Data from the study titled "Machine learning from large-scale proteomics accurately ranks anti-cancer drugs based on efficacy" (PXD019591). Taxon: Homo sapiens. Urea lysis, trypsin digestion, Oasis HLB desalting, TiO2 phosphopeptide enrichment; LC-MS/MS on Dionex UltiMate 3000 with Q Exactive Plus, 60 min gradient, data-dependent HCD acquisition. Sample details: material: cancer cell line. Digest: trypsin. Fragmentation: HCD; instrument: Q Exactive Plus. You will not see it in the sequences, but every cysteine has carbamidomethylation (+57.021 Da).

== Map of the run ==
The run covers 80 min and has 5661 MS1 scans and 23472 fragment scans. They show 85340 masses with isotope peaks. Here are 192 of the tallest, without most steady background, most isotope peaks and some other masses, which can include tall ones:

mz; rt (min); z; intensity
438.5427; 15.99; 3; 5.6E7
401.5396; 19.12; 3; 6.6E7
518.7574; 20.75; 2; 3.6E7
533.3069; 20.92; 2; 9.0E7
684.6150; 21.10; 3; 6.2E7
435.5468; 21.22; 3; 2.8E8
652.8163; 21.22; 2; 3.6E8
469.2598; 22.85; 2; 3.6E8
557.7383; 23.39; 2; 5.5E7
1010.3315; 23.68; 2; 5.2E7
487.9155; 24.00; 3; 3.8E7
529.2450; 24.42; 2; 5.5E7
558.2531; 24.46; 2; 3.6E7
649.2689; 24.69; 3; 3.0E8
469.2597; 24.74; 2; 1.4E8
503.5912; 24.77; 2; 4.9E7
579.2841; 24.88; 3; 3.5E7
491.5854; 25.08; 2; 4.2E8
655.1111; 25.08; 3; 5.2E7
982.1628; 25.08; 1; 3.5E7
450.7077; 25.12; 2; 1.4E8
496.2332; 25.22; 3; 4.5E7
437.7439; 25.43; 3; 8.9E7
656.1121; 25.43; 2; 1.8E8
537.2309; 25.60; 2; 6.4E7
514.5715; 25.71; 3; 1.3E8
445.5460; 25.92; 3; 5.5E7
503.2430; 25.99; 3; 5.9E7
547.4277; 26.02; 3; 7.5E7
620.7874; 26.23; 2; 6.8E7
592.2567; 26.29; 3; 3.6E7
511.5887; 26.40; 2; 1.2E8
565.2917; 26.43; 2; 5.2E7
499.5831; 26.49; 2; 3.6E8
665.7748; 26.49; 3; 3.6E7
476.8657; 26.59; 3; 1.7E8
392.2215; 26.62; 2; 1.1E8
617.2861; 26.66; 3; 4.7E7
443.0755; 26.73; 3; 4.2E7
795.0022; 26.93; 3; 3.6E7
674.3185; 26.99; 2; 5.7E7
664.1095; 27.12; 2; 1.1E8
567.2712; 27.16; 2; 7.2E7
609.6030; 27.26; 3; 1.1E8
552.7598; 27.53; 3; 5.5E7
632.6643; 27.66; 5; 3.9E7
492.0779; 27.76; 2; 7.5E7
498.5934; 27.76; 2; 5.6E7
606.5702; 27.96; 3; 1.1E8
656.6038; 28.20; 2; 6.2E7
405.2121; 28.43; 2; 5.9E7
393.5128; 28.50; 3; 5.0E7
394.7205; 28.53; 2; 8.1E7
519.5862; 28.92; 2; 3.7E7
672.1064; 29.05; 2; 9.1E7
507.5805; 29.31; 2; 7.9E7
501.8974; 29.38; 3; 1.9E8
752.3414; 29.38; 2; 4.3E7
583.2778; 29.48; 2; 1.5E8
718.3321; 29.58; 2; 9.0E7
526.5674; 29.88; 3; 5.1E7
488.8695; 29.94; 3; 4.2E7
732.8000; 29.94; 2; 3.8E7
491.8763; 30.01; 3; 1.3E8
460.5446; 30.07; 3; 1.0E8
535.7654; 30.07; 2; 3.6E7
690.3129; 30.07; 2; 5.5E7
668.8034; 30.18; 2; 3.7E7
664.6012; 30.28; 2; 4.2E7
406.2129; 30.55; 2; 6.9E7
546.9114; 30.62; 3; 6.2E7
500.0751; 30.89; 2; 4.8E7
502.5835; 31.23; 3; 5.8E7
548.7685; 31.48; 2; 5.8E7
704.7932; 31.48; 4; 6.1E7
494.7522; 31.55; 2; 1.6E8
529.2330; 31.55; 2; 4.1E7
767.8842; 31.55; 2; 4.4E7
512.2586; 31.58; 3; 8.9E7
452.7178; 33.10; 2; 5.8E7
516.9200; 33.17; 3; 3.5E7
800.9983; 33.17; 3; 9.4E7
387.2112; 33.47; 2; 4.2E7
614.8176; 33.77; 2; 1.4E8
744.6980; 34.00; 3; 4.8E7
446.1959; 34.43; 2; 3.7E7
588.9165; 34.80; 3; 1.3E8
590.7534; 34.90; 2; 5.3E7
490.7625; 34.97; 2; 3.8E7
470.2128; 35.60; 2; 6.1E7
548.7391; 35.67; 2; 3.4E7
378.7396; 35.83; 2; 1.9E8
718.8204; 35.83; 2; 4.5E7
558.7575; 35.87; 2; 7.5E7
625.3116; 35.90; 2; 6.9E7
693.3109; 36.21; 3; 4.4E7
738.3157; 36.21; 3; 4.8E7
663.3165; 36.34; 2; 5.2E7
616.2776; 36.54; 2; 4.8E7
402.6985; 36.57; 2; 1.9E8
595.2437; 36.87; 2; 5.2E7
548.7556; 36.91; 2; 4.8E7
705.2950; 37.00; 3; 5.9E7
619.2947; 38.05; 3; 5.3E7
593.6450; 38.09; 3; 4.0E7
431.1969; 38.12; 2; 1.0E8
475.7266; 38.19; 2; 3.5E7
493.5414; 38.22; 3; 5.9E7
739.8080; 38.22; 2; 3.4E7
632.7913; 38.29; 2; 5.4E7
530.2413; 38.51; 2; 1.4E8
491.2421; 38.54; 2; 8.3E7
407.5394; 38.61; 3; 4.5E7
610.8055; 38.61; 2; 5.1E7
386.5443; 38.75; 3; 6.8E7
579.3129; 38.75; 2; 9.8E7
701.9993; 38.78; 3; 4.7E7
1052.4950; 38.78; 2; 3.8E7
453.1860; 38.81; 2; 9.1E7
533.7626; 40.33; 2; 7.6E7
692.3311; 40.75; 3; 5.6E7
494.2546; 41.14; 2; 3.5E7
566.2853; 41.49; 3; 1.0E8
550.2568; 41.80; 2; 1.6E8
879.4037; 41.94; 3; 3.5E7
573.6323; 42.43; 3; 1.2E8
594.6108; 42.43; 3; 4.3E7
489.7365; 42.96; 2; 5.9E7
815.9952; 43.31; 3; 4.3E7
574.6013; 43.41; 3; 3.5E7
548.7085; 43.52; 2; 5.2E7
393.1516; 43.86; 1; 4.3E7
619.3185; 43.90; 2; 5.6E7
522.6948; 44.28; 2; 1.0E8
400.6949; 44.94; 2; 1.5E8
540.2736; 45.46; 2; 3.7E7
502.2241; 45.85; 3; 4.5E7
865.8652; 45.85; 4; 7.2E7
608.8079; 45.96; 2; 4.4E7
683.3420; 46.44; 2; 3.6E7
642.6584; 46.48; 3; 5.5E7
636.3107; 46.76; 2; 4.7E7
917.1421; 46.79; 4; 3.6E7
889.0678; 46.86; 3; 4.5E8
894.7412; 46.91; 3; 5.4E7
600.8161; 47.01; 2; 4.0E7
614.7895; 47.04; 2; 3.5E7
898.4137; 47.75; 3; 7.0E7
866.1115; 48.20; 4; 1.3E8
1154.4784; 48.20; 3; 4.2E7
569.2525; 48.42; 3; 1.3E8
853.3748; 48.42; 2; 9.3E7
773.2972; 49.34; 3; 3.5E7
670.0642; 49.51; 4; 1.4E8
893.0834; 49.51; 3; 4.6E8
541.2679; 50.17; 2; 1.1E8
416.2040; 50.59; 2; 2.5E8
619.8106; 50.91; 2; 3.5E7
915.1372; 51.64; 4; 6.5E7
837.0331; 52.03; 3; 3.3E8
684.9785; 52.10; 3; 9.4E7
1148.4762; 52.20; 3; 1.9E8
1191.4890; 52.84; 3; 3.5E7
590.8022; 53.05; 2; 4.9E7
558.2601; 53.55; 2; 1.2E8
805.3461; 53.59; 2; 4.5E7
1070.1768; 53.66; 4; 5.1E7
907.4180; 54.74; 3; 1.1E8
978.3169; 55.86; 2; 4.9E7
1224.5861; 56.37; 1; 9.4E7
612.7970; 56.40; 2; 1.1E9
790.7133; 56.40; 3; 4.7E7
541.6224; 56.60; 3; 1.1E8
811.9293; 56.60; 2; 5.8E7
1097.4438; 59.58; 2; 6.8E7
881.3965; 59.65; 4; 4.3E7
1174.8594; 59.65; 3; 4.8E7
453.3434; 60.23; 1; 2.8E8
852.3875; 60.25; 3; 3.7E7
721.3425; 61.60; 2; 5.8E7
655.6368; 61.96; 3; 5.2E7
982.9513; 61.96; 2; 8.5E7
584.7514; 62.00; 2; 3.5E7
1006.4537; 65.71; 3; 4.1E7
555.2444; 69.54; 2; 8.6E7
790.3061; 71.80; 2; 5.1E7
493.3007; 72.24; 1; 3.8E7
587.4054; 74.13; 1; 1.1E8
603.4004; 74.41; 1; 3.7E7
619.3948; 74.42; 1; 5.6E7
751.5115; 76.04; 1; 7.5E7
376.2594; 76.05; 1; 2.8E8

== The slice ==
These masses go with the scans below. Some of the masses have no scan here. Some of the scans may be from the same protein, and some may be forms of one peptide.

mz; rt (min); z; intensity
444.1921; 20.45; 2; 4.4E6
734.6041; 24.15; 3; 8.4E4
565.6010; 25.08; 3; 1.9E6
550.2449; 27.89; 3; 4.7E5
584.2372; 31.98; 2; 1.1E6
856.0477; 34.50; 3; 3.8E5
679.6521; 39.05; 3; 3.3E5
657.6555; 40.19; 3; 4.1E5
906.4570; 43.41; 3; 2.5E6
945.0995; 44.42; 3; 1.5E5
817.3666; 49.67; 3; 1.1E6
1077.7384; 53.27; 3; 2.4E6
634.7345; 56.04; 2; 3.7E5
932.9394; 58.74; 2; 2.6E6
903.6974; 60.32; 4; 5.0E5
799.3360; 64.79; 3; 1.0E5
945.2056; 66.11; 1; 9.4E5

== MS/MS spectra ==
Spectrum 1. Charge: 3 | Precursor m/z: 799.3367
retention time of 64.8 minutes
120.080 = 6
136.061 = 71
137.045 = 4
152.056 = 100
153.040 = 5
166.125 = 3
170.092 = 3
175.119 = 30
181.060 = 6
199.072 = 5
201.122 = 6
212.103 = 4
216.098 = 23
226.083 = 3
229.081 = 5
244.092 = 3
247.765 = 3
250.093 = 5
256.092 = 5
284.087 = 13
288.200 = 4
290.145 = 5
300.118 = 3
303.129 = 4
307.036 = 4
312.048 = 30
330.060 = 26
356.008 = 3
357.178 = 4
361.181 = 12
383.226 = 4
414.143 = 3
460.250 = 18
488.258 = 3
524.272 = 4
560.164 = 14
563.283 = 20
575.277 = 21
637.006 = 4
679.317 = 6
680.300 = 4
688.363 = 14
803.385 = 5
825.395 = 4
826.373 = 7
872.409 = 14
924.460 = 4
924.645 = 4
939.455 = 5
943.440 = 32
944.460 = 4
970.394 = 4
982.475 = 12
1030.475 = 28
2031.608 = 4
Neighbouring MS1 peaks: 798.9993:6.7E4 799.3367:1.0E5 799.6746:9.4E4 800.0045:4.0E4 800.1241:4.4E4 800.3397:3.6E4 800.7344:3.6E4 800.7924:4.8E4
Fragment annotation:
175.119: y1
199.072: b2-NH3
216.098: b2
290.145: y2
303.129: b3
361.181: y3
460.250: y4
575.277: y5
688.363: y6
803.385: y7
872.409: y8-H3PO4
943.440: y9-H3PO4
970.394: y8
1030.475: y10-H3PO4
Sequences that fit:
#1 SQSSSLLDM(+15.99)GNMSAS(+79.97)DLDVADR via the M+1 peak | tentative
#2 SQSSSLLDMGNM(+15.99)SAS(+79.97)DLDVADR via the M+1 peak | doubtful
These differ only in where the modification sits.
Protein: Isoform 2 of Exocyst complex component 1 (EXOC1, Q9NV70-2) (or a close relative)

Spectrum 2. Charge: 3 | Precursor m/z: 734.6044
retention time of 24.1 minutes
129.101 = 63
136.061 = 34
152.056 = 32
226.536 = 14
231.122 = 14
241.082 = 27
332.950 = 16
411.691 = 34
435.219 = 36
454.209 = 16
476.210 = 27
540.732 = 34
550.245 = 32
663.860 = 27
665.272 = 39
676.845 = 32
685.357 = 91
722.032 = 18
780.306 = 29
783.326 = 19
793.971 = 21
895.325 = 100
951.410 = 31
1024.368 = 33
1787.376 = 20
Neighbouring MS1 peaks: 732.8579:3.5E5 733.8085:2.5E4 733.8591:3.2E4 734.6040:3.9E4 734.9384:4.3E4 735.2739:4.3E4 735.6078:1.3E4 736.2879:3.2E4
Fragment annotation:
129.101: y1-H2O
411.691: b8-H3PO4^2
435.219: y5
476.210: b9-H3PO4^2
540.732: b10-H3PO4^2
550.245: y6
665.272: y7
780.306: y8
895.325: y9
951.410: b9-H3PO4
1024.368: y10
Sequences that fit:
#1 GKHSLDS(+79.97)DEEEDDDDGGSSK | tentative
#2 GKHS(+79.97)LDSDEEEDDDDGGSSK | tentative
These differ only in where the modification sits.
Protein: CD2 antigen cytoplasmic tail-binding protein 2 (CD2BP2, O95400)

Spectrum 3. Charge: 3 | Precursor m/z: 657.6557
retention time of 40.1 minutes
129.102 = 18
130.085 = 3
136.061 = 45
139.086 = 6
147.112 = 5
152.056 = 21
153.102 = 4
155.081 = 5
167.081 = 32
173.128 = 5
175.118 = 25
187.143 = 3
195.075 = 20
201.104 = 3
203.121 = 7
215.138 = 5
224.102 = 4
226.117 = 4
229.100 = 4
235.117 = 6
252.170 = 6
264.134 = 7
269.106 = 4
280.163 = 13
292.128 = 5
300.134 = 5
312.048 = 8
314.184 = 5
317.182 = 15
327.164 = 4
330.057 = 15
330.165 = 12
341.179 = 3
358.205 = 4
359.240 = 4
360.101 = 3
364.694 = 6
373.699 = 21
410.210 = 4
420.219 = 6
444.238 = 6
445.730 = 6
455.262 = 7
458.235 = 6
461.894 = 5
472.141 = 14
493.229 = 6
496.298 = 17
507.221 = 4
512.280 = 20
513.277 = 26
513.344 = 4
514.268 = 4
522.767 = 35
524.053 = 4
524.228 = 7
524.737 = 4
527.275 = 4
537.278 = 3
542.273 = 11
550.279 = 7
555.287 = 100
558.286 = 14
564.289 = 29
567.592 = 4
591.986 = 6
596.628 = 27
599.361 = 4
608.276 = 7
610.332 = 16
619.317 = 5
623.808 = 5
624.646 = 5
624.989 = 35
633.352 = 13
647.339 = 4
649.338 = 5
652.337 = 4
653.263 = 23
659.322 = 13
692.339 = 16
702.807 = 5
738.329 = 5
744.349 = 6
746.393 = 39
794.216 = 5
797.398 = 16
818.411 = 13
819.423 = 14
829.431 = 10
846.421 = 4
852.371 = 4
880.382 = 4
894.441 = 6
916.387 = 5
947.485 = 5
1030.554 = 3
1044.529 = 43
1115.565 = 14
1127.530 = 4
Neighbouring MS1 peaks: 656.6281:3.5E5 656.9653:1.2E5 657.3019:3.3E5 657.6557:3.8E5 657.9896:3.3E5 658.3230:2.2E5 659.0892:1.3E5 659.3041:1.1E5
Fragment annotation:
175.118: y1
226.117: internal-APG
280.163: b3-H3PO4
300.134: internal-MAP
314.184: b6-H3PO4^2
317.182: y5^2
359.240: y3
410.210: y7^2
445.730: y8^2
496.298: y4
522.767: y10^2
550.279: internal-PLHMA
558.286: y11^2
564.289: y16^3
623.808: y12^2
624.989: prec-H3PO4^3
633.352: y5
692.339: y13^2
738.329: b14^2
797.398: y15^2
819.423: y7
829.431: b8-H3PO4
947.485: y9
1044.529: y10
1115.565: y11
Sequences that fit:
#1 LS(+79.97)PPLHMAPGAGEHHLAR | fairly confident
Protein: RNA-binding protein MEX3B (MEX3B, Q6ZN04)

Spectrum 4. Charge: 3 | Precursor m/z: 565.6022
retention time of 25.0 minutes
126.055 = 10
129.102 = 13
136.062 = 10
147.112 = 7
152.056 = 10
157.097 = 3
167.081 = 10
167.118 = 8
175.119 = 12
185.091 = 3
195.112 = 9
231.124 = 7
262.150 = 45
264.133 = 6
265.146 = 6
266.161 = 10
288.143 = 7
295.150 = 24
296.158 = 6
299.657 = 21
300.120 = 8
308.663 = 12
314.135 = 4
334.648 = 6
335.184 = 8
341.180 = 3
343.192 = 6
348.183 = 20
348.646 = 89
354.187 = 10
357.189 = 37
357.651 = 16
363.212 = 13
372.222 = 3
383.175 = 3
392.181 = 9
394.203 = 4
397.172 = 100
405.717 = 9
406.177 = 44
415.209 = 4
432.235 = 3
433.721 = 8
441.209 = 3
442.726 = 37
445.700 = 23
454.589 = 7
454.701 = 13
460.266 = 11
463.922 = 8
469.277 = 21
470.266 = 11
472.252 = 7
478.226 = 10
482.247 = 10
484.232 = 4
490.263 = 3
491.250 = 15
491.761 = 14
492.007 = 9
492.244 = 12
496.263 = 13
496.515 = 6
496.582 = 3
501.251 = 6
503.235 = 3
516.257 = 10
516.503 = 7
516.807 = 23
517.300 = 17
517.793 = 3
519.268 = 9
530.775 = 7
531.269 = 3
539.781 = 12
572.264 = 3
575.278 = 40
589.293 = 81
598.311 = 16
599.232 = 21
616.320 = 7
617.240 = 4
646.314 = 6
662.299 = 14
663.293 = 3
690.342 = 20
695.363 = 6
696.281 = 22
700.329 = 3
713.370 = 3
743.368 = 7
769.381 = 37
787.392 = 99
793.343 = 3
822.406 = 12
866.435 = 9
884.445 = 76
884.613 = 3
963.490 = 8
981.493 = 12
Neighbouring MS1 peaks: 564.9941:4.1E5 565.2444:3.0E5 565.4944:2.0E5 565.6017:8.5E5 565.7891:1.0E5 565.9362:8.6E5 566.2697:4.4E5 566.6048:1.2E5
Fragment annotation:
157.097: internal-PS-CO
167.081: internal-PS-H2O
167.118: internal-PP-CO
175.119: y1
185.091: internal-PS
195.112: internal-PP
262.150: y2
266.161: b2
295.150: y5^2
296.158: internal-PPT
300.120: b5-H2O^2
308.663: b6-H3PO4^2
335.184: b3-H3PO4
348.646: b6-H2O^2
357.189: b7-H3PO4^2
357.651: b6^2
394.203: y7^2
397.172: b7-H2O^2
405.717: b8-H3PO4^2
406.177: b7^2
432.235: b4-H3PO4
433.721: y8-H2O^2
442.726: y8^2
445.700: b8-H2O^2
454.701: b8^2
482.247: y9-H2O^2
490.263: internal-PPPPT
491.250: y9^2
492.244: y4
503.235: b9^2
519.268: b5-H3PO4
530.775: y10-H2O^2
531.269: y10-NH3^2
539.781: y10^2
572.264: y5-NH3
589.293: y5
599.232: b5-H2O
616.320: b6-H3PO4
617.240: b5
690.342: y6
696.281: b6-H2O
713.370: b7-H3PO4
769.381: y7-H2O
787.392: y7
793.343: b7-H2O
866.435: y8-H2O
884.445: y8
963.490: y9-H2O
981.493: y9
Sequences that fit:
#1 KHS(+79.97)PSPPPPTPTESR | fairly confident
Protein: SWI/SNF complex subunit SMARCC1 (SMARCC1, Q92922)

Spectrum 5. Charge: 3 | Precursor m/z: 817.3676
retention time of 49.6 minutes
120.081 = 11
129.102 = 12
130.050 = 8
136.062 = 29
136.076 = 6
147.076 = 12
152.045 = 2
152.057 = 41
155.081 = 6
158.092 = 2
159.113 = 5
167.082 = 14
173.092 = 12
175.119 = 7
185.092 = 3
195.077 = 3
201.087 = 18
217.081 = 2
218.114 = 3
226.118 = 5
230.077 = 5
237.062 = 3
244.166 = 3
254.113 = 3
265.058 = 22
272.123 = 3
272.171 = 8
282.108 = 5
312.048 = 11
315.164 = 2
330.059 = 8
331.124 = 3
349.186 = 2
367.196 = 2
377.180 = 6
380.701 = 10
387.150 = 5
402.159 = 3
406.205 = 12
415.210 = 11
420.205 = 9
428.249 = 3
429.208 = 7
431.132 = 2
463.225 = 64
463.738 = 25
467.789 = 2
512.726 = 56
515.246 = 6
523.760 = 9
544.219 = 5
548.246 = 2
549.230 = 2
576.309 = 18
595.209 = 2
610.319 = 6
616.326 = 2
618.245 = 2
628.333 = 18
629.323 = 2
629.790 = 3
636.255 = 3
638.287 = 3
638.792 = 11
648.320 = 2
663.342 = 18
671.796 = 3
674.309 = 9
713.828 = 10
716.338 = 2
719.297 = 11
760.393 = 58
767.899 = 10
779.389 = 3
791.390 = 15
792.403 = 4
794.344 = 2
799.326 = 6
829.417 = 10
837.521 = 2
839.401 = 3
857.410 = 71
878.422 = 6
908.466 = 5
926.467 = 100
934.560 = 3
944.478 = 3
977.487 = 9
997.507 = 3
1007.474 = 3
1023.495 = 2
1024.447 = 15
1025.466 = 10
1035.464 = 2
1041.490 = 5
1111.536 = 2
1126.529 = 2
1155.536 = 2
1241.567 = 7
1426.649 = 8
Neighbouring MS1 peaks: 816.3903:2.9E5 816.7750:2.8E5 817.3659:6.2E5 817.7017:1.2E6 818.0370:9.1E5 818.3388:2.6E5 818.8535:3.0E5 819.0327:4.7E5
Fragment annotation:
120.081: imm(F)
136.076: imm(Y)
158.092: y1-NH3
167.082: internal-PS-H2O
173.092: a2
175.119: y1
185.092: internal-PS
201.087: b2
217.081: internal-TD
230.077: internal-DN
237.062: internal-PS(+79.97)-CO
254.113: b3-H2O
265.058: internal-PS(+79.97)
272.123: b3
315.164: internal-ADK
331.124: internal-TDN
349.186: y3
380.701: y8^2
387.150: b4
402.159: internal-TDNA
406.205: y4
415.210: y9-H3PO4^2
428.249: internal-ADKI
463.225: y5
463.738: y10-H3PO4^2
512.726: y10^2
515.246: b5
548.246: y11^2
576.309: y6
610.319: b6-H2O
628.333: b6
663.342: y7
713.828: b13^2
760.393: y8
791.390: b7
829.417: y9-H3PO4
878.422: b8
926.467: y10-H3PO4
997.507: y11-H3PO4
1007.474: b9-H2O
1024.447: y10
1241.567: b11
1426.649: b13
Sequences that fit:
#1 AEADKIYSFTDNAPS(+79.97)PSIGGSSR | confident
Protein: Zinc finger protein 609 (ZNF609, O15014)

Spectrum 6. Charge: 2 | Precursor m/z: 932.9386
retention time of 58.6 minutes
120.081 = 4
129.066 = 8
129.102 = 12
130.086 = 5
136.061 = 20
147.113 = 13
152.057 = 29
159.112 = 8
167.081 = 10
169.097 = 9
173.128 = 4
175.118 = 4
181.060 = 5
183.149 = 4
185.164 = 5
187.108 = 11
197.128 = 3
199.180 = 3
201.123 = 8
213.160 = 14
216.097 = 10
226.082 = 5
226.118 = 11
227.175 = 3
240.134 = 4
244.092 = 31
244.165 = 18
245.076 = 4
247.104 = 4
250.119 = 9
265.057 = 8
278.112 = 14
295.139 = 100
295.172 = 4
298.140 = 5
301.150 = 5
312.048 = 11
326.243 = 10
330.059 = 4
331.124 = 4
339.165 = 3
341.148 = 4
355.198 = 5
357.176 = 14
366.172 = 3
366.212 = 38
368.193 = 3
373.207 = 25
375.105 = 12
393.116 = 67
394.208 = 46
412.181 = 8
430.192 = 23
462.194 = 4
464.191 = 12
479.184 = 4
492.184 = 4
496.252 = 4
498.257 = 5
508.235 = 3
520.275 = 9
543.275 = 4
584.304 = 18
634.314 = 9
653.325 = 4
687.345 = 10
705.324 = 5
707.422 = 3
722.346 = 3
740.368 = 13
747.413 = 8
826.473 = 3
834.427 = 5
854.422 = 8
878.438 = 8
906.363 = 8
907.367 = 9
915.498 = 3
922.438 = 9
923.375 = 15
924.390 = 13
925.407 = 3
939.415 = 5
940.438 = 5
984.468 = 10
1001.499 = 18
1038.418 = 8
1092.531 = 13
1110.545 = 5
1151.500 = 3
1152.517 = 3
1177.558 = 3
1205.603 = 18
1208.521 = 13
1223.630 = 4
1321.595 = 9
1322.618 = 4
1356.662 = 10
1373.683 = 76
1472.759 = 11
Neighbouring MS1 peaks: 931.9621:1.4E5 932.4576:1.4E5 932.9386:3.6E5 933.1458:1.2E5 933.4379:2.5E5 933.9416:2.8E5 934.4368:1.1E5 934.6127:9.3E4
Fragment annotation:
120.081: imm(F)
129.102: y1-H2O
130.086: y1-NH3
147.113: y1
167.081: b2-H3PO4
169.097: internal-PA
197.128: internal-VP
226.118: internal-PQ
240.134: internal-PAA
265.057: b2
295.139: b3-H3PO4
355.198: y3-H2O
368.193: internal-PAAQ
373.207: y3
375.105: b3-H2O
393.116: b3
394.208: b4-H3PO4
464.191: a4
492.184: b4
496.252: internal-PAAQQ
520.275: y4
634.314: y5
687.345: y12^2
878.438: y7
1205.603: y10
1356.662: y12-NH3
1373.683: y12
1472.759: y13
Sequences that fit:
#1 S(+79.97)PQVPAAQQMLNFPEK | confident
Protein: SWI/SNF complex subunit SMARCC1 (SMARCC1, Q92922)

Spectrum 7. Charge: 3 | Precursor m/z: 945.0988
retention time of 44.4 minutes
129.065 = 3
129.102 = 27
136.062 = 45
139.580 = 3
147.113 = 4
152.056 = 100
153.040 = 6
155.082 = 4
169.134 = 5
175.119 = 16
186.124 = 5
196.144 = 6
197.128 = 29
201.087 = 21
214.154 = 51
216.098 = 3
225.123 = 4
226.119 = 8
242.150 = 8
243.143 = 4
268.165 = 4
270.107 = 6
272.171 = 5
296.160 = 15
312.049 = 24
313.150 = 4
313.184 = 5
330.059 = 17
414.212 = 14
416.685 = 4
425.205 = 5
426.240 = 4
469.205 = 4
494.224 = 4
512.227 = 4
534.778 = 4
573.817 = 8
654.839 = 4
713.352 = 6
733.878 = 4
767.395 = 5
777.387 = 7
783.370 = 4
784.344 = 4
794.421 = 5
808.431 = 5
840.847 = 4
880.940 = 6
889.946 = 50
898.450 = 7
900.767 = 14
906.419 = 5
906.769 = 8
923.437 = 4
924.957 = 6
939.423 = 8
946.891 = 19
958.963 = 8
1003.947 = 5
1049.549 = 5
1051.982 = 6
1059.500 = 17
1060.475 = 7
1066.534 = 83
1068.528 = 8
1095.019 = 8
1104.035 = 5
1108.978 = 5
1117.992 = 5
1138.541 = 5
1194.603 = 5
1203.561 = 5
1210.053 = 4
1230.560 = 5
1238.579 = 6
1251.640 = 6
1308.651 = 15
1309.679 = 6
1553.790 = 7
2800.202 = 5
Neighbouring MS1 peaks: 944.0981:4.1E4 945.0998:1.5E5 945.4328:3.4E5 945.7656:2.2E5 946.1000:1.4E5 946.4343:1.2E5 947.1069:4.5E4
Fragment annotation:
175.119: y1
214.154: a2
216.098: internal-SAG
225.123: b2-NH3
242.150: b2
243.143: internal-GGK
296.160: b3-NH3
313.150: internal-PQS
313.184: b3
425.205: b4-NH3
512.227: b5-NH3
654.839: y13^2
733.878: y15^2
767.395: y7
777.387: y16^2
783.370: b8-H2O
784.344: b8-NH3
880.940: y18-H2O^2
889.946: y18^2
898.450: y8
939.423: prec-NH3^3
1051.982: y21-NH3^2
1060.475: y21^2
1066.534: y10
1068.528: y22-H3PO4^2
1104.035: y23-H3PO4^2
1108.978: y22-NH3^2
1251.640: y12
1308.651: y13
1553.790: y16
Sequences that fit:
#1 QIAESANSSS(+79.97)PQSSAGGKPAMSYASALR | leaning
#2 QIAESANSS(+79.97)SPQSSAGGKPAMSYASALR | doubtful
These differ only in where the modification sits.
Protein: Probable helicase with zinc finger domain (HELZ, P42694)

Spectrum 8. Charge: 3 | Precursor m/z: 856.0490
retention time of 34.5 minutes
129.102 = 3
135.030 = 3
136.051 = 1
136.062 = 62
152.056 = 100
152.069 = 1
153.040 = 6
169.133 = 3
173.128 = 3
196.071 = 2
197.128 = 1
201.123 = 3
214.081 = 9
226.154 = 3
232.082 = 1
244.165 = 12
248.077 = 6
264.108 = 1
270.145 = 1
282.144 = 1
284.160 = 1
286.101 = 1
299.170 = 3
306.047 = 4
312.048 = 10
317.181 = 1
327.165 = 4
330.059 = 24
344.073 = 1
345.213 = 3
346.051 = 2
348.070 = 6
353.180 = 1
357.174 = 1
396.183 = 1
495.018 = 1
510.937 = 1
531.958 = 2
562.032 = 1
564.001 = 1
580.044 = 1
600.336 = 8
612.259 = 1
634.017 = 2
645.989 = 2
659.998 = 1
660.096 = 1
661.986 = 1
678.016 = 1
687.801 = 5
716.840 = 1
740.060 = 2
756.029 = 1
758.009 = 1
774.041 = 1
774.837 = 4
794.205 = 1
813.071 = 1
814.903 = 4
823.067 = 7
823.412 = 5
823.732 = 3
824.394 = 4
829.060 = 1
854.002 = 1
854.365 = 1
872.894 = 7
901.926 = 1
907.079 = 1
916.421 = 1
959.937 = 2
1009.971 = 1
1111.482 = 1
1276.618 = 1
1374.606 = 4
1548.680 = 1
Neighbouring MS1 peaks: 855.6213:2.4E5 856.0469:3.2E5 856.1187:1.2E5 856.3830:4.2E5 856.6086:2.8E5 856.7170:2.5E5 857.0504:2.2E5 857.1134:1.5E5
Fragment annotation:
129.102: y1-H2O
214.081: b3-H2O
226.154: y2-H2O
244.165: y2
327.165: b4-H2O
345.213: y3
600.336: y6
687.801: y13^2
774.837: y15^2
854.365: y8
872.894: y17^2
916.421: y18^2
959.937: y19^2
1111.482: b23^2
1276.618: y13-H3PO4
1374.606: y13
1548.680: y15
Sequences that fit:
#1 GSSLSSESSPVSSPATNHSS(+79.97)PASTPK | leaning
#2 GSSLSSESSPVSSPATNHS(+79.97)SPASTPK | doubtful
These differ only in where the modification sits.
Protein: Genetic suppressor element 1 (GSE1, Q14687)

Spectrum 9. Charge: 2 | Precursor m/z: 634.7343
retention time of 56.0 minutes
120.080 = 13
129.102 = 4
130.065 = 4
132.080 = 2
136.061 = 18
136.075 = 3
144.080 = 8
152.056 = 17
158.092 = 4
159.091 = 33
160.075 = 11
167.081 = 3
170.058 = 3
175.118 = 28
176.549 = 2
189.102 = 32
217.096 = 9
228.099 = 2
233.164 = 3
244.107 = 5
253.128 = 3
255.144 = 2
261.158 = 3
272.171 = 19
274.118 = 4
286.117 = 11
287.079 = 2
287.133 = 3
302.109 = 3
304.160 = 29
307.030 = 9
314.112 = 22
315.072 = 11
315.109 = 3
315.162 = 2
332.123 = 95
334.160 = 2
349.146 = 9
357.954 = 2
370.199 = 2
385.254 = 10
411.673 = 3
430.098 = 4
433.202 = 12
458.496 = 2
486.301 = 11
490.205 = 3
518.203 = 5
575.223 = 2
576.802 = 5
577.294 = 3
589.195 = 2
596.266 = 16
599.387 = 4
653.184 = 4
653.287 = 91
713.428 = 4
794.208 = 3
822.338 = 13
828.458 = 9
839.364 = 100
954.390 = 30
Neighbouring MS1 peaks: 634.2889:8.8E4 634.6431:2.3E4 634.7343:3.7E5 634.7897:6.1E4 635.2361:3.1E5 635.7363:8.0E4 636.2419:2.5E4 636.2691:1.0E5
Fragment annotation:
120.080: imm(F)
136.075: imm(Y)
158.092: y1-NH3
159.091: imm(W)
175.118: y1
217.096: b2-H3PO4
244.107: internal-WG
287.079: a2
287.133: y2-NH3
304.160: y2
315.072: b2
332.123: b3-H3PO4
411.673: y6-NH3^2
430.098: b3
433.202: y3
518.203: b4-H3PO4
575.223: b5-H3PO4
596.266: y4
653.287: y5
822.338: y6-NH3
839.364: y6
954.390: y7
Sequences that fit:
#1 S(+79.97)FDWGYEER | confident
Protein: Negative elongation factor E (NELFE, P18615)

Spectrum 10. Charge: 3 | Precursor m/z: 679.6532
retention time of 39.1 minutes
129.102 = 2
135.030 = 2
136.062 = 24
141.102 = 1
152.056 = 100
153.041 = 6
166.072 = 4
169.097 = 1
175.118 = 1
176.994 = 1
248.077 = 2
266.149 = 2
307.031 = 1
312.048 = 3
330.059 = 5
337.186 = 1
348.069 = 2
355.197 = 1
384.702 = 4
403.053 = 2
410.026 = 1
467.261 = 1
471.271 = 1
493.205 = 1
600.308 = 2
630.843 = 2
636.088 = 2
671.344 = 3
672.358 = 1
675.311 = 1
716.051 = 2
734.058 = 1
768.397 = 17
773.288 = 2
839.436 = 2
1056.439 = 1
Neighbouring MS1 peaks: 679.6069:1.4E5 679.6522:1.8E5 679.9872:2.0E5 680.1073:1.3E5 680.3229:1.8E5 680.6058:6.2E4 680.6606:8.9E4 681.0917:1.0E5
Fragment annotation:
175.118: y1
384.702: y7^2
471.271: y4
600.308: y5
671.344: y6
768.397: y7
773.288: b8-H2O
839.436: y8
1056.439: b11
Sequences that fit:
#1 GPSPSS(+79.97)PTPPAAAAPAEQAPR | tentative
#2 GPS(+79.97)PSSPTPPAAAAPAEQAPR | doubtful
#3 GPSPSSPT(+79.97)PPAAAAPAEQAPR | doubtful
#4 GPSPS(+79.97)SPTPPAAAAPAEQAPR | doubtful
These differ only in where the modification sits.
Protein: Glucocorticoid-induced transcript 1 protein (GLCCI1, Q86VQ1)

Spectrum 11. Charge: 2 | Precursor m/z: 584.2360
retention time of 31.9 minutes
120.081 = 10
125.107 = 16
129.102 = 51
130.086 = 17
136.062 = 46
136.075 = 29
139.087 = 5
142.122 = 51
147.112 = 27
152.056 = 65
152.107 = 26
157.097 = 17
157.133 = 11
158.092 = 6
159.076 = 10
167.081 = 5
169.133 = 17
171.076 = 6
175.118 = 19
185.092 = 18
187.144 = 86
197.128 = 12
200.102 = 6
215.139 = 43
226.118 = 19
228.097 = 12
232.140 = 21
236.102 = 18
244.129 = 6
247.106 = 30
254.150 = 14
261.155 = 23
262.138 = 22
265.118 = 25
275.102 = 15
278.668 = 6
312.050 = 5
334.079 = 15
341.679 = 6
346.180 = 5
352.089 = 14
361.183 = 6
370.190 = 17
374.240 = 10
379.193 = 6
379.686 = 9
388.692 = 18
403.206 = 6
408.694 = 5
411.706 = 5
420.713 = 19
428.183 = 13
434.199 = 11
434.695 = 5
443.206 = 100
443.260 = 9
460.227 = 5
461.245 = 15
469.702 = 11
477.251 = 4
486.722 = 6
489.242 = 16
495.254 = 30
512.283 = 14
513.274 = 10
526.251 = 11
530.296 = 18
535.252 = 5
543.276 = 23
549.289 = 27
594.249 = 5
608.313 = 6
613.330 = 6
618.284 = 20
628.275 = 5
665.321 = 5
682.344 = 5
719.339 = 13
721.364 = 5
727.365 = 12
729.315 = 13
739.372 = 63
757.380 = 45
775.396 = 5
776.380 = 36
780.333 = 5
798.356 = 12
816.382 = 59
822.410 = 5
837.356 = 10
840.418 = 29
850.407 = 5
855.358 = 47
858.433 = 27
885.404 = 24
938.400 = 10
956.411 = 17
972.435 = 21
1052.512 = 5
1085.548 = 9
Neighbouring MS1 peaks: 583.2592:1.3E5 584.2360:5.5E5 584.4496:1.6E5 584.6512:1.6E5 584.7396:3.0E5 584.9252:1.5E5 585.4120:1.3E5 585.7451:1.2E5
Fragment annotation:
129.102: y1-H2O
130.086: y1-NH3
147.112: y1
187.144: a2
197.128: b2-H2O
215.139: b2
244.129: y2-NH3
254.150: b3-H2O
261.155: y2
374.240: y3
428.183: y8-H3PO4^2
443.260: y4-H3PO4
530.296: y5-H3PO4
535.252: prec-H3PO4^2
628.275: y5
729.315: y6
855.358: y8-H3PO4
956.411: y9-H3PO4
Sequences that fit:
#1 LTGS(+79.97)TSS(+79.97)LNK | leaning
#2 LTGS(+79.97)TS(+79.97)SLNK | doubtful
These differ only in where the modification sits.
Protein: Isoform 2 of Exocyst complex component 1 (EXOC1, Q9NV70-2) (or a close relative)

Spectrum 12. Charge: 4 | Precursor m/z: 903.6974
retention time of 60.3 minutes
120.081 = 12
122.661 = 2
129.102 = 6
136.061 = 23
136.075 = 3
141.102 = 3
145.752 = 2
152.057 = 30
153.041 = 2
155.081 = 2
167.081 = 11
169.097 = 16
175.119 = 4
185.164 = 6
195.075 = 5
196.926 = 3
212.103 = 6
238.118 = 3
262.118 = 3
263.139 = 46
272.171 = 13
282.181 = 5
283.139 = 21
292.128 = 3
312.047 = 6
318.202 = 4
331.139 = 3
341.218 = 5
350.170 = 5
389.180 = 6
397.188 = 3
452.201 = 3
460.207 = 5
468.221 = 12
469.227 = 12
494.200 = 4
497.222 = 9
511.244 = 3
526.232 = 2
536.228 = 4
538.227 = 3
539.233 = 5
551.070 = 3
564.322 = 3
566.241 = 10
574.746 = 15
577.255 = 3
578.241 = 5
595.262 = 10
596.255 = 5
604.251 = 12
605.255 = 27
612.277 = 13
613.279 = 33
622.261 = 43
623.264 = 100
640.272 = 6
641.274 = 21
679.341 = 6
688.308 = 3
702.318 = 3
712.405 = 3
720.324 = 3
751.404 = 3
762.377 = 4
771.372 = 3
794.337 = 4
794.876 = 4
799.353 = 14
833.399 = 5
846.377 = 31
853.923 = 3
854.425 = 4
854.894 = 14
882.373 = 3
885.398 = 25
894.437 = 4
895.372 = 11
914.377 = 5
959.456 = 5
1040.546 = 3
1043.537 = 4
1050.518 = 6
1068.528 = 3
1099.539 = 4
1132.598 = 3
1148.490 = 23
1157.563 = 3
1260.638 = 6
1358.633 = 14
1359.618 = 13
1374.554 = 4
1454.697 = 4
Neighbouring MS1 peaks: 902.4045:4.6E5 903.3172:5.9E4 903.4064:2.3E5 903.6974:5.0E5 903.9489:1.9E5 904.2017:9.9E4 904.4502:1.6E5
Fragment annotation:
120.081: imm(F)
136.075: imm(Y)
175.119: y1
185.164: a2
272.171: y2
341.218: b3
526.232: y8^2
566.241: y9-NH3^2
574.746: y9^2
712.405: b7
771.372: y21^3
799.353: y6
914.377: y7
1099.539: y20^2
1148.490: y9
1358.633: y11
Sequences that fit:
#1 VIQAQTAFSANPANPAILSEASAPIPHDGNLY(+79.97)PR via the M+1 peak | fairly confident
Protein: Syntenin-1 (SDCBP, O00560)

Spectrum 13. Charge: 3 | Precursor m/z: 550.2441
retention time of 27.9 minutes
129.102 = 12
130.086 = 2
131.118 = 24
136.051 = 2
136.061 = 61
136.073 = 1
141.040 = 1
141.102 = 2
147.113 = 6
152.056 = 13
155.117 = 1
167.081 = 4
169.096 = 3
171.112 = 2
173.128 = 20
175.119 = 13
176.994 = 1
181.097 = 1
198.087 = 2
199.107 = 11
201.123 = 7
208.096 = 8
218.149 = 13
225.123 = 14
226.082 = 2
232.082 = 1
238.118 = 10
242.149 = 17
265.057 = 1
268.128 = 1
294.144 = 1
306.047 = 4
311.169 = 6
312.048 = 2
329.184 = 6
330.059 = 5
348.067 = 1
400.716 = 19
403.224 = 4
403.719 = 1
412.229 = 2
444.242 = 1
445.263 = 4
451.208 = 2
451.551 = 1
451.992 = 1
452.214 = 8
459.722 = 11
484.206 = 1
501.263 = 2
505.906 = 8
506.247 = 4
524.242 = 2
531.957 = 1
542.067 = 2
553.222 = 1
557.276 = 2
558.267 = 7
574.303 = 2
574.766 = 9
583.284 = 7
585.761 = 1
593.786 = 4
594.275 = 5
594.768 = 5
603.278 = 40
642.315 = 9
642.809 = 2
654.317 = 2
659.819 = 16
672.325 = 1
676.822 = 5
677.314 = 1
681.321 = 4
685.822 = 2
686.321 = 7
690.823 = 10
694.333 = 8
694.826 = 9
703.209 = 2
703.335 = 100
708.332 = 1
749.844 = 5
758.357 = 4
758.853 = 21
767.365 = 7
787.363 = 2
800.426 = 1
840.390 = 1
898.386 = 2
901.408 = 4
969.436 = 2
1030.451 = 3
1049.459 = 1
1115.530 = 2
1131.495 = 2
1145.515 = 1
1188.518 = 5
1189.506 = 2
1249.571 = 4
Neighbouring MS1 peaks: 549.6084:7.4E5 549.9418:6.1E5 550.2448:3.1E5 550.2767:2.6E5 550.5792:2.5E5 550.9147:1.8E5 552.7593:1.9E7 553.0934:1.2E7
Fragment annotation:
129.102: y1-H2O
130.086: y1-NH3
147.113: y1
171.112: a2
181.097: b2-H2O
199.107: b2
201.123: y2-NH3
218.149: y2
268.128: b3-H3PO4
329.184: y3-H2O
400.716: y7^2
444.242: y4
558.267: y10^2
593.786: y11^2
642.315: y12^2
676.822: y13-H3PO4^2
800.426: y7
1115.530: y10
Sequences that fit:
#1 TPS(+79.97)PAAEDAREPEAK | fairly confident
Protein: Symplekin (SYMPK, Q92797)

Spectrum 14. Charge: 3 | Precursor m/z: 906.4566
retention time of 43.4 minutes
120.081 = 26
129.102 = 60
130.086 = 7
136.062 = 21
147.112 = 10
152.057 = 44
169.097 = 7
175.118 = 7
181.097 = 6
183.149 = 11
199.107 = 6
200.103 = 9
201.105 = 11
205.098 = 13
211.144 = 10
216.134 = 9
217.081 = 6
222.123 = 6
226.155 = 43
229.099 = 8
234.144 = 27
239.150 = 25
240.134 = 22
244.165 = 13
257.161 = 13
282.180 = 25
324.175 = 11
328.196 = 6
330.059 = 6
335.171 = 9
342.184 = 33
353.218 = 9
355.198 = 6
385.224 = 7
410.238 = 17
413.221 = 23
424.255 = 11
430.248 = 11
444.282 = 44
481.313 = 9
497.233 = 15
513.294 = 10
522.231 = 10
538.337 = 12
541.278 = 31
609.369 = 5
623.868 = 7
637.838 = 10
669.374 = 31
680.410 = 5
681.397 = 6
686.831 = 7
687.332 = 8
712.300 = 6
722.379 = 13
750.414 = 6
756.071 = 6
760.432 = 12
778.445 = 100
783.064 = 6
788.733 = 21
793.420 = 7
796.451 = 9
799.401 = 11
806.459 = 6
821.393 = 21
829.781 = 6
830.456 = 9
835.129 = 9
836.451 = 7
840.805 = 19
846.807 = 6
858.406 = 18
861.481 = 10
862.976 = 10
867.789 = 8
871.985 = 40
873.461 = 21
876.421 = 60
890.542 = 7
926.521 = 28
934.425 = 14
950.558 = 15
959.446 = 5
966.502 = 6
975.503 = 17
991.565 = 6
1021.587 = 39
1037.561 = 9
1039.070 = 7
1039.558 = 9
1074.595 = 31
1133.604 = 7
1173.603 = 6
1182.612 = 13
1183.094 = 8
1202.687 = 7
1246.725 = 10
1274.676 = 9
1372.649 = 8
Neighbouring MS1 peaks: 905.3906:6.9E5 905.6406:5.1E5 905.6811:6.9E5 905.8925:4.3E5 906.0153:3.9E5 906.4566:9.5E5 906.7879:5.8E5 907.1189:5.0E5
Fragment annotation:
129.102: y1-H2O
130.086: y1-NH3
147.112: y1
169.097: internal-PA
181.097: internal-PT-H2O
183.149: internal-PL-CO
199.107: internal-PT
200.103: internal-AQ
201.105: a2
211.144: internal-PL
216.134: y2-H2O
226.155: internal-KP
229.099: b2
234.144: y2
257.161: internal-QK
282.180: internal-PLA
324.175: b3-H2O
328.196: internal-AQK
342.184: b3
353.218: internal-PALA
385.224: a4
410.238: internal-PLAQ
413.221: b4
424.255: internal-PKPT
444.282: y4
538.337: internal-PLAQK
541.278: b5
623.868: b12^2
669.374: b6
681.397: y7-H3PO4
686.831: y13-H3PO4^2
687.332: y13-H3PO4^2 isotope
778.445: y8-H3PO4
799.401: y15-H3PO4^2
830.456: b16^2
858.406: y8-H2O
871.985: b17-H3PO4^2
873.461: prec-H3PO4^3
876.421: y8
975.503: y19-H3PO4^2
1021.587: b10
1039.558: y20-H3PO4^2
1246.725: b12
1372.649: y13-H3PO4
Sequences that fit:
#1 MPLAQKPALAPKPTSQT(+79.97)PPAS(+79.97)PLSK via the M+1 peak | fairly confident
Protein: Capping protein-inhibiting regulator of actin dynamics (CRACD, Q6ZU35)

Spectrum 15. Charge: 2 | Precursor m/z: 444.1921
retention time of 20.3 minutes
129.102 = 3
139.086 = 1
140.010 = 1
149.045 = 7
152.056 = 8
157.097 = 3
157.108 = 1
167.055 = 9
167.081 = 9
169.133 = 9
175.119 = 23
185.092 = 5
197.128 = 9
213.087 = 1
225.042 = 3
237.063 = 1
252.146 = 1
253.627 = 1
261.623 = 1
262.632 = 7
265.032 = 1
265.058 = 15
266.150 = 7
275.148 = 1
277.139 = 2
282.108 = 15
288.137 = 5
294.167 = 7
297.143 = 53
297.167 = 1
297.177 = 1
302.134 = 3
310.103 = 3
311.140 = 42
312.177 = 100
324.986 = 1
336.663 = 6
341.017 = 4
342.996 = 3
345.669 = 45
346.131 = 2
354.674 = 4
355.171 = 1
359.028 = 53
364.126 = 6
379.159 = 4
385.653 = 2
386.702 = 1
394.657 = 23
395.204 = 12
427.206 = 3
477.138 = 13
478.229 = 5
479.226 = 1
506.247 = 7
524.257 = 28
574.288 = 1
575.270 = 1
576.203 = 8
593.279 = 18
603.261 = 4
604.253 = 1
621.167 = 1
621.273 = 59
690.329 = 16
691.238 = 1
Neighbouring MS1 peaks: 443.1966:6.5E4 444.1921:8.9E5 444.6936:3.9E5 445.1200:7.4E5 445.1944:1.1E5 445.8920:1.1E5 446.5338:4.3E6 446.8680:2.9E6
Fragment annotation:
157.108: y1-H2O
169.133: a2
175.119: y1
185.092: internal-PD-CO
197.128: b2
213.087: internal-PD
237.063: internal-PS(+79.97)-CO
253.627: y4-H2O^2
262.632: y4^2
265.058: internal-PS(+79.97)
266.150: b3-H3PO4
294.167: y2-H2O
297.143: y5-H3PO4^2
312.177: y2
345.669: y6-H3PO4^2
346.131: y5^2
364.126: b3
385.653: y6-H2O^2
394.657: y6^2
395.204: prec-H3PO4^2
427.206: y3
477.138: internal-PS(+79.97)PD
478.229: b5-H3PO4
506.247: y4-H2O
524.257: y4
576.203: b5
593.279: y5-H3PO4
690.329: y6-H3PO4
Sequences that fit:
#1 VPS(+79.97)PDHR | confident
Protein: Pre-mRNA-splicing factor 38A (PRPF38A, Q8NAV1)

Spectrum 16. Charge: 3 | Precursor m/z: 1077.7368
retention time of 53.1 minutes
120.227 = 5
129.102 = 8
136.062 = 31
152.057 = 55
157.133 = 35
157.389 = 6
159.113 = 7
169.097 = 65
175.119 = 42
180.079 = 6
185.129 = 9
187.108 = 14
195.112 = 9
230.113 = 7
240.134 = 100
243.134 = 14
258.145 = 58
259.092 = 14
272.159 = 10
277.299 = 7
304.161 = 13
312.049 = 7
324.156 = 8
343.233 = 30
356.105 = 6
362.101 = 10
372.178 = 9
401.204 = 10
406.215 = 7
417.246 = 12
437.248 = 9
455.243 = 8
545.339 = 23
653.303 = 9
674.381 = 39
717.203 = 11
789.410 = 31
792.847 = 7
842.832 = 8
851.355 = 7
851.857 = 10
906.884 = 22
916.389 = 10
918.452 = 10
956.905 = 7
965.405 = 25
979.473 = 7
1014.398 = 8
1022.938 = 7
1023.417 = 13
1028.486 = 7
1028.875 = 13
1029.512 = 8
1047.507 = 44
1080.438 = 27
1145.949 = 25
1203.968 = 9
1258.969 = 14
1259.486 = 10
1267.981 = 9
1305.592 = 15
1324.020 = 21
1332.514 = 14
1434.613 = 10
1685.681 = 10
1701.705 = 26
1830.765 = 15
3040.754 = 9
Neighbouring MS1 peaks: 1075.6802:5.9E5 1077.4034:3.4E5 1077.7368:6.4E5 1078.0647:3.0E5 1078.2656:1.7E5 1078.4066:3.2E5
Fragment annotation:
157.133: internal-AL-CO
159.113: a2
169.097: b2-H2O
175.119: y1
185.129: internal-AL
187.108: b2
240.134: b3-H2O
243.134: internal-LE
258.145: b3
259.092: internal-EE
272.159: internal-SAL
304.161: y2
362.101: internal-DMD
372.178: internal-LEE
401.204: internal-SALE
417.246: y3
545.339: y4
674.381: y5
789.410: y6
918.452: y7
1014.398: y16-H3PO4^2
1047.507: y8
1305.592: y10
1434.613: y11
Sequences that fit:
#1 VSALEEDMDDVES(+79.97)S(+79.97)EEEEEEDEKLER via the M+1 peak | confident
Protein: Pre-mRNA-splicing factor 38A (PRPF38A, Q8NAV1)

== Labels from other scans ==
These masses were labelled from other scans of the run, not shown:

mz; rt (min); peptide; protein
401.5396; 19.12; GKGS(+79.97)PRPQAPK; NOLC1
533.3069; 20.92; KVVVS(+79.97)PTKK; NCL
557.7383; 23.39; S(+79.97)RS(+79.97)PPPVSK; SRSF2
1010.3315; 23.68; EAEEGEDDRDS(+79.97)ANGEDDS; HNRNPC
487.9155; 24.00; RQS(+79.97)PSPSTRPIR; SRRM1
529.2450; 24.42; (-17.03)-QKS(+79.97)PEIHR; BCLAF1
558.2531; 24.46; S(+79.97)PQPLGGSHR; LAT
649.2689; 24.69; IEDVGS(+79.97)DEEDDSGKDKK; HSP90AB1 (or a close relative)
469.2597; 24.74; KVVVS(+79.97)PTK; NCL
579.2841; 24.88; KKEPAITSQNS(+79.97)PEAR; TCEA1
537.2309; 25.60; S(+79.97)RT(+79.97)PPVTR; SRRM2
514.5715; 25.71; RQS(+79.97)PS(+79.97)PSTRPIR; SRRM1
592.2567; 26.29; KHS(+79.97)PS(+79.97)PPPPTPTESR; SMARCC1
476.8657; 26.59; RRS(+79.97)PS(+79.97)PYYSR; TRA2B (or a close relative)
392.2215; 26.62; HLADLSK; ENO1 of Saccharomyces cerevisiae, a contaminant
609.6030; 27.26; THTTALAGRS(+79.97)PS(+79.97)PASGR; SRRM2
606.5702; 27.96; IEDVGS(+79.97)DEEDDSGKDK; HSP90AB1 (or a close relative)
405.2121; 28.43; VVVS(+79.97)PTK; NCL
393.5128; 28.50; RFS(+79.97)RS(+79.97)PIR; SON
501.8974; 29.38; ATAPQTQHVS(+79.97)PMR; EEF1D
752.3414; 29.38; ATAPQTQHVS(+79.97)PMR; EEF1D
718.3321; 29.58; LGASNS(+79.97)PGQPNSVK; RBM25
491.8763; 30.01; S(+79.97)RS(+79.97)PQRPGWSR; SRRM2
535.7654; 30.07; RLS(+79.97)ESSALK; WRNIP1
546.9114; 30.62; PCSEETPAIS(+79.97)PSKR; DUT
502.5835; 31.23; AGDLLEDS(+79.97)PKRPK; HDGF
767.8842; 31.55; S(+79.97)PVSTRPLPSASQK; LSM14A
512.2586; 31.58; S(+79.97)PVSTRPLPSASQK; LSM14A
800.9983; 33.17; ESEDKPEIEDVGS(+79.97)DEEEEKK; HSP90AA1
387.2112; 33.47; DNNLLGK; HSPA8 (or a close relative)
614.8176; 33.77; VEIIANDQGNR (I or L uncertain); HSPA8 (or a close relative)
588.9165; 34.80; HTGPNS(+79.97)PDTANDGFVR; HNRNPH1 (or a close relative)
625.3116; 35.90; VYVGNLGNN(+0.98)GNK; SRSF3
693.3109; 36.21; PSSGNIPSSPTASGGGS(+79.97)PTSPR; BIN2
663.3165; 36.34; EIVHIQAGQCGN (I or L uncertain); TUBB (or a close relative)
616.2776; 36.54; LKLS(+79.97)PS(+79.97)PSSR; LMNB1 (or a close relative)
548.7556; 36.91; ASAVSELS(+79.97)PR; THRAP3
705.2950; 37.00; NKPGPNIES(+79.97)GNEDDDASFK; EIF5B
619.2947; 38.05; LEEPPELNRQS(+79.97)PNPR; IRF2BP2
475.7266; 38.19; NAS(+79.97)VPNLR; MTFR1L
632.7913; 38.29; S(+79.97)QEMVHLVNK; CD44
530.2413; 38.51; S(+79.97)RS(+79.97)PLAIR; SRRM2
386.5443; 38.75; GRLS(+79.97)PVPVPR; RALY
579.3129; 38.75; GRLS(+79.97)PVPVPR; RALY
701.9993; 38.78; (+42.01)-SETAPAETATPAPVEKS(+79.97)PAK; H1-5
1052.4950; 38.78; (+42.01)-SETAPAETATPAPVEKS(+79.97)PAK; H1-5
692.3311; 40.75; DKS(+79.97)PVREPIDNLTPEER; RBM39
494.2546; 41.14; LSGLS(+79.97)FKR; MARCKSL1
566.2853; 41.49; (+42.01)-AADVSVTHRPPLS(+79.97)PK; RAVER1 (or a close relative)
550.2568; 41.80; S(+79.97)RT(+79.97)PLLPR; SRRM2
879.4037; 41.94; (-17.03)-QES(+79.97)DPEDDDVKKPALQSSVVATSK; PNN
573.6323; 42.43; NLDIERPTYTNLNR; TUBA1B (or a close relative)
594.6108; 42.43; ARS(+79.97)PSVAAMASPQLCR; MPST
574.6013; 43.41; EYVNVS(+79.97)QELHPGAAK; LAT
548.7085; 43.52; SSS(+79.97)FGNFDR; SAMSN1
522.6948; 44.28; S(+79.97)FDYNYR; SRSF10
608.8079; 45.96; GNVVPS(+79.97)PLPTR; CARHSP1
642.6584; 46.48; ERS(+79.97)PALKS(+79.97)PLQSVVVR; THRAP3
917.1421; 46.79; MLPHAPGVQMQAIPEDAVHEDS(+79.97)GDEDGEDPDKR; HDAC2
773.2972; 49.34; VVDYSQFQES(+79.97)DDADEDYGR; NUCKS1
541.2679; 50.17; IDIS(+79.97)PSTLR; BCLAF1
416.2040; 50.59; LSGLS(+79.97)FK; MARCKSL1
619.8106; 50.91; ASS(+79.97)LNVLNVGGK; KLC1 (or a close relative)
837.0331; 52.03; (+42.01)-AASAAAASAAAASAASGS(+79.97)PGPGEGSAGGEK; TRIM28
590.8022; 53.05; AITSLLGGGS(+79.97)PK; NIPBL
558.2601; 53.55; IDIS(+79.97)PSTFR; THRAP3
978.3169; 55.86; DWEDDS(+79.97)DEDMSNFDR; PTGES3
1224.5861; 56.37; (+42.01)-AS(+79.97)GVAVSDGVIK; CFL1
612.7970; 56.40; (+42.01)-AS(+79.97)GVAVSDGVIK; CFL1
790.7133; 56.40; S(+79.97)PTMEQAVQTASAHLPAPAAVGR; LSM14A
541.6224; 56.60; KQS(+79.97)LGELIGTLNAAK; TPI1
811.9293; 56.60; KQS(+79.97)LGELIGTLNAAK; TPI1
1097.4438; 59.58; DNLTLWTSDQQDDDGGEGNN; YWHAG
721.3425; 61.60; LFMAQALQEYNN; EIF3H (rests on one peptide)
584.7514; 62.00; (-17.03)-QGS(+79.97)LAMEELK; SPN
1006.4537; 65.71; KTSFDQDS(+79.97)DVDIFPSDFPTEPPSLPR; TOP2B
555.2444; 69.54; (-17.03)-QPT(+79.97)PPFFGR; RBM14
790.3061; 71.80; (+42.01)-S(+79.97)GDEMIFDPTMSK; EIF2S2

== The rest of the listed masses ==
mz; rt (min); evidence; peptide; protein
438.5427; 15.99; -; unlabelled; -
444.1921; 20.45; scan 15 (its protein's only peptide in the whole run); VPS(+79.97)PDHR; PRPF38A (rests on one peptide)
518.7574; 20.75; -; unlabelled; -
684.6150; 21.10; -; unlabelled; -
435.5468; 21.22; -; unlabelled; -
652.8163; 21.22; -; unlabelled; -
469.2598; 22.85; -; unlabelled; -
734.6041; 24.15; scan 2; GKHSLDS(+79.97)DEEEDDDDGGSSK (site uncertain); CD2BP2
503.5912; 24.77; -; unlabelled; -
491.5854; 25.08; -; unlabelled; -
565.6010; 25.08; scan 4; KHS(+79.97)PSPPPPTPTESR; SMARCC1
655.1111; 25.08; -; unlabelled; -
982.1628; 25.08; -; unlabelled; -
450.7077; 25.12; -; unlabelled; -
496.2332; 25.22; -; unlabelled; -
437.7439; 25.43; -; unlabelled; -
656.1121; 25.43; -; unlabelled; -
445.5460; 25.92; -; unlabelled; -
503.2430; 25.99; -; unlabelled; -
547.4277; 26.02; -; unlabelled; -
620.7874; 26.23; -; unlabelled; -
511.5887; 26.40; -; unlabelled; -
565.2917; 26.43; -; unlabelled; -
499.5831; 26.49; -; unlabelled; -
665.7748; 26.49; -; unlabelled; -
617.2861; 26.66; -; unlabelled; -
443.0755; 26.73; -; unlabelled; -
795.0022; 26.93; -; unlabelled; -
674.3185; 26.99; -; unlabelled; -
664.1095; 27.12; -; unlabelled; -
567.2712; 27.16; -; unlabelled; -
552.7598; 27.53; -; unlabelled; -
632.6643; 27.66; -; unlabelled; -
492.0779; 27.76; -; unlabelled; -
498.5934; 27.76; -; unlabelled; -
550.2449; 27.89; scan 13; TPS(+79.97)PAAEDAREPEAK; SYMPK
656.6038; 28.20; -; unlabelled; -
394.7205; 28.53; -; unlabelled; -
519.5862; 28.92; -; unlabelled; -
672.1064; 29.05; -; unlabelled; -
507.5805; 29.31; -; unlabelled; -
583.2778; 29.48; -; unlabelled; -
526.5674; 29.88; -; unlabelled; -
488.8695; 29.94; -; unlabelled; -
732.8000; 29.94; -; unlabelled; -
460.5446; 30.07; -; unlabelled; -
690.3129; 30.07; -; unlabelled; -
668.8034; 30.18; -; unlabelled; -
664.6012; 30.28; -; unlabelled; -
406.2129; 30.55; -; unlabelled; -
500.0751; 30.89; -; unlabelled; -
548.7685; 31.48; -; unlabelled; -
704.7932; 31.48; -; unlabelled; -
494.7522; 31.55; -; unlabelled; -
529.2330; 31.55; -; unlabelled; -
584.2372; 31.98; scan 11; LTGS(+79.97)TSS(+79.97)LNK (site uncertain); EXOC1 (or a close relative)
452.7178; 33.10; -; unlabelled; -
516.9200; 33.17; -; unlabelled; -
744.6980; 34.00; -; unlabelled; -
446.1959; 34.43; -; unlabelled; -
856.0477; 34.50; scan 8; GSSLSSESSPVSSPATNHSS(+79.97)PASTPK (site uncertain); GSE1
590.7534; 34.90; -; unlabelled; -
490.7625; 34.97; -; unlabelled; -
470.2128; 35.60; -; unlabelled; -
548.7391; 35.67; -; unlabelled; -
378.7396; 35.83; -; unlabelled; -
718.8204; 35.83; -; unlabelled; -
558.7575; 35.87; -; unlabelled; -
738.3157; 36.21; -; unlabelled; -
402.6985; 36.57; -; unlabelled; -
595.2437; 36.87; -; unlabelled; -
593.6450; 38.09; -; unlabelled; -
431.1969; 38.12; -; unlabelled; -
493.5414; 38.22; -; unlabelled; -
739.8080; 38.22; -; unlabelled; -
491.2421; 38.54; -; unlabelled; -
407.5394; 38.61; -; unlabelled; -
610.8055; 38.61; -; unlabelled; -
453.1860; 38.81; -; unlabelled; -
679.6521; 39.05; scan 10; GPSPSS(+79.97)PTPPAAAAPAEQAPR (site uncertain); GLCCI1
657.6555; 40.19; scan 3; LS(+79.97)PPLHMAPGAGEHHLAR; MEX3B
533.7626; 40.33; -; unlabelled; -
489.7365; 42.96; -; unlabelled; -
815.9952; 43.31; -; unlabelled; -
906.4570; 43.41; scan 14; MPLAQKPALAPKPTSQT(+79.97)PPAS(+79.97)PLSK via the M+1 peak; CRACD
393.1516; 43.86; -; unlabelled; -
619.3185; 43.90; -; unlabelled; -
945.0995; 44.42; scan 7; QIAESANSSS(+79.97)PQSSAGGKPAMSYASALR (site uncertain); HELZ
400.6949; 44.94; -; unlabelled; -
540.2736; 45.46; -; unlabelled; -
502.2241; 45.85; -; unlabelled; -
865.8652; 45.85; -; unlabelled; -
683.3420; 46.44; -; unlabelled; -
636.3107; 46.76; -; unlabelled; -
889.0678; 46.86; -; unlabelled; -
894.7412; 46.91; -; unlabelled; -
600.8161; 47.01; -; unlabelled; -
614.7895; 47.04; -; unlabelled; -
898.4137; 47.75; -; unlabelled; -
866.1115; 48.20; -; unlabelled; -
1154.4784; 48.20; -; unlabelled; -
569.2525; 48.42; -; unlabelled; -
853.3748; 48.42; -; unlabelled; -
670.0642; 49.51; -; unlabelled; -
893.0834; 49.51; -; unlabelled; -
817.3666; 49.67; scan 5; AEADKIYSFTDNAPS(+79.97)PSIGGSSR; ZNF609
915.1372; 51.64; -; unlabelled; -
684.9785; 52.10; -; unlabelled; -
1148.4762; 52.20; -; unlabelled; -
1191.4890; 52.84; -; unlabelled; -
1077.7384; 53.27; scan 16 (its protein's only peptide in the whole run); VSALEEDMDDVES(+79.97)S(+79.97)EEEEEEDEKLER via the M+1 peak; PRPF38A (rests on one peptide)
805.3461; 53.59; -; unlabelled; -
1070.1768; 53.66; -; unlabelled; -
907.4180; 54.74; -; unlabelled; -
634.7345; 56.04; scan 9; S(+79.97)FDWGYEER; NELFE
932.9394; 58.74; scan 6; S(+79.97)PQVPAAQQMLNFPEK; SMARCC1
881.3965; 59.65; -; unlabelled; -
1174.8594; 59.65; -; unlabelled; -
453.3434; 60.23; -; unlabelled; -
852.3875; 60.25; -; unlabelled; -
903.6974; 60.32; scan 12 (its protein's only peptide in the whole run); VIQAQTAFSANPANPAILSEASAPIPHDGNLY(+79.97)PR via the M+1 peak; SDCBP (rests on one peptide)
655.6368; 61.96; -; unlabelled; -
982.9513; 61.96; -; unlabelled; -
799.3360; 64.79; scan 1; SQSSSLLDM(+15.99)GNMSAS(+79.97)DLDVADR via the M+1 peak (site uncertain); EXOC1 (or a close relative)
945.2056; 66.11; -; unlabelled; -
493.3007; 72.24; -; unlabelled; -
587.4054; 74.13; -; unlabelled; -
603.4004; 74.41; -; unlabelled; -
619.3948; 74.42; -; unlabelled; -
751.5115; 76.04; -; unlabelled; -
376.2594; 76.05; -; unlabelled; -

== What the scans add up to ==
- Scans 1 and 11: 2 peptides of Isoform 2 of Exocyst complex component 1 (EXOC1, Q9NV70-2). These scans cover residues 452-461 and 472-493 of its 879 residues. Each could also come from a close relative.
- Scans 4 and 6: 2 peptides of SWI/SNF complex subunit SMARCC1 (SMARCC1, Q92922). These scans cover residues 326-340 and 573-588 of its 1105 residues.
- Scans 15 and 16: 2 peptides of Pre-mRNA-splicing factor 38A (PRPF38A, Q8NAV1). These scans cover residues 181-213 of its 312 residues.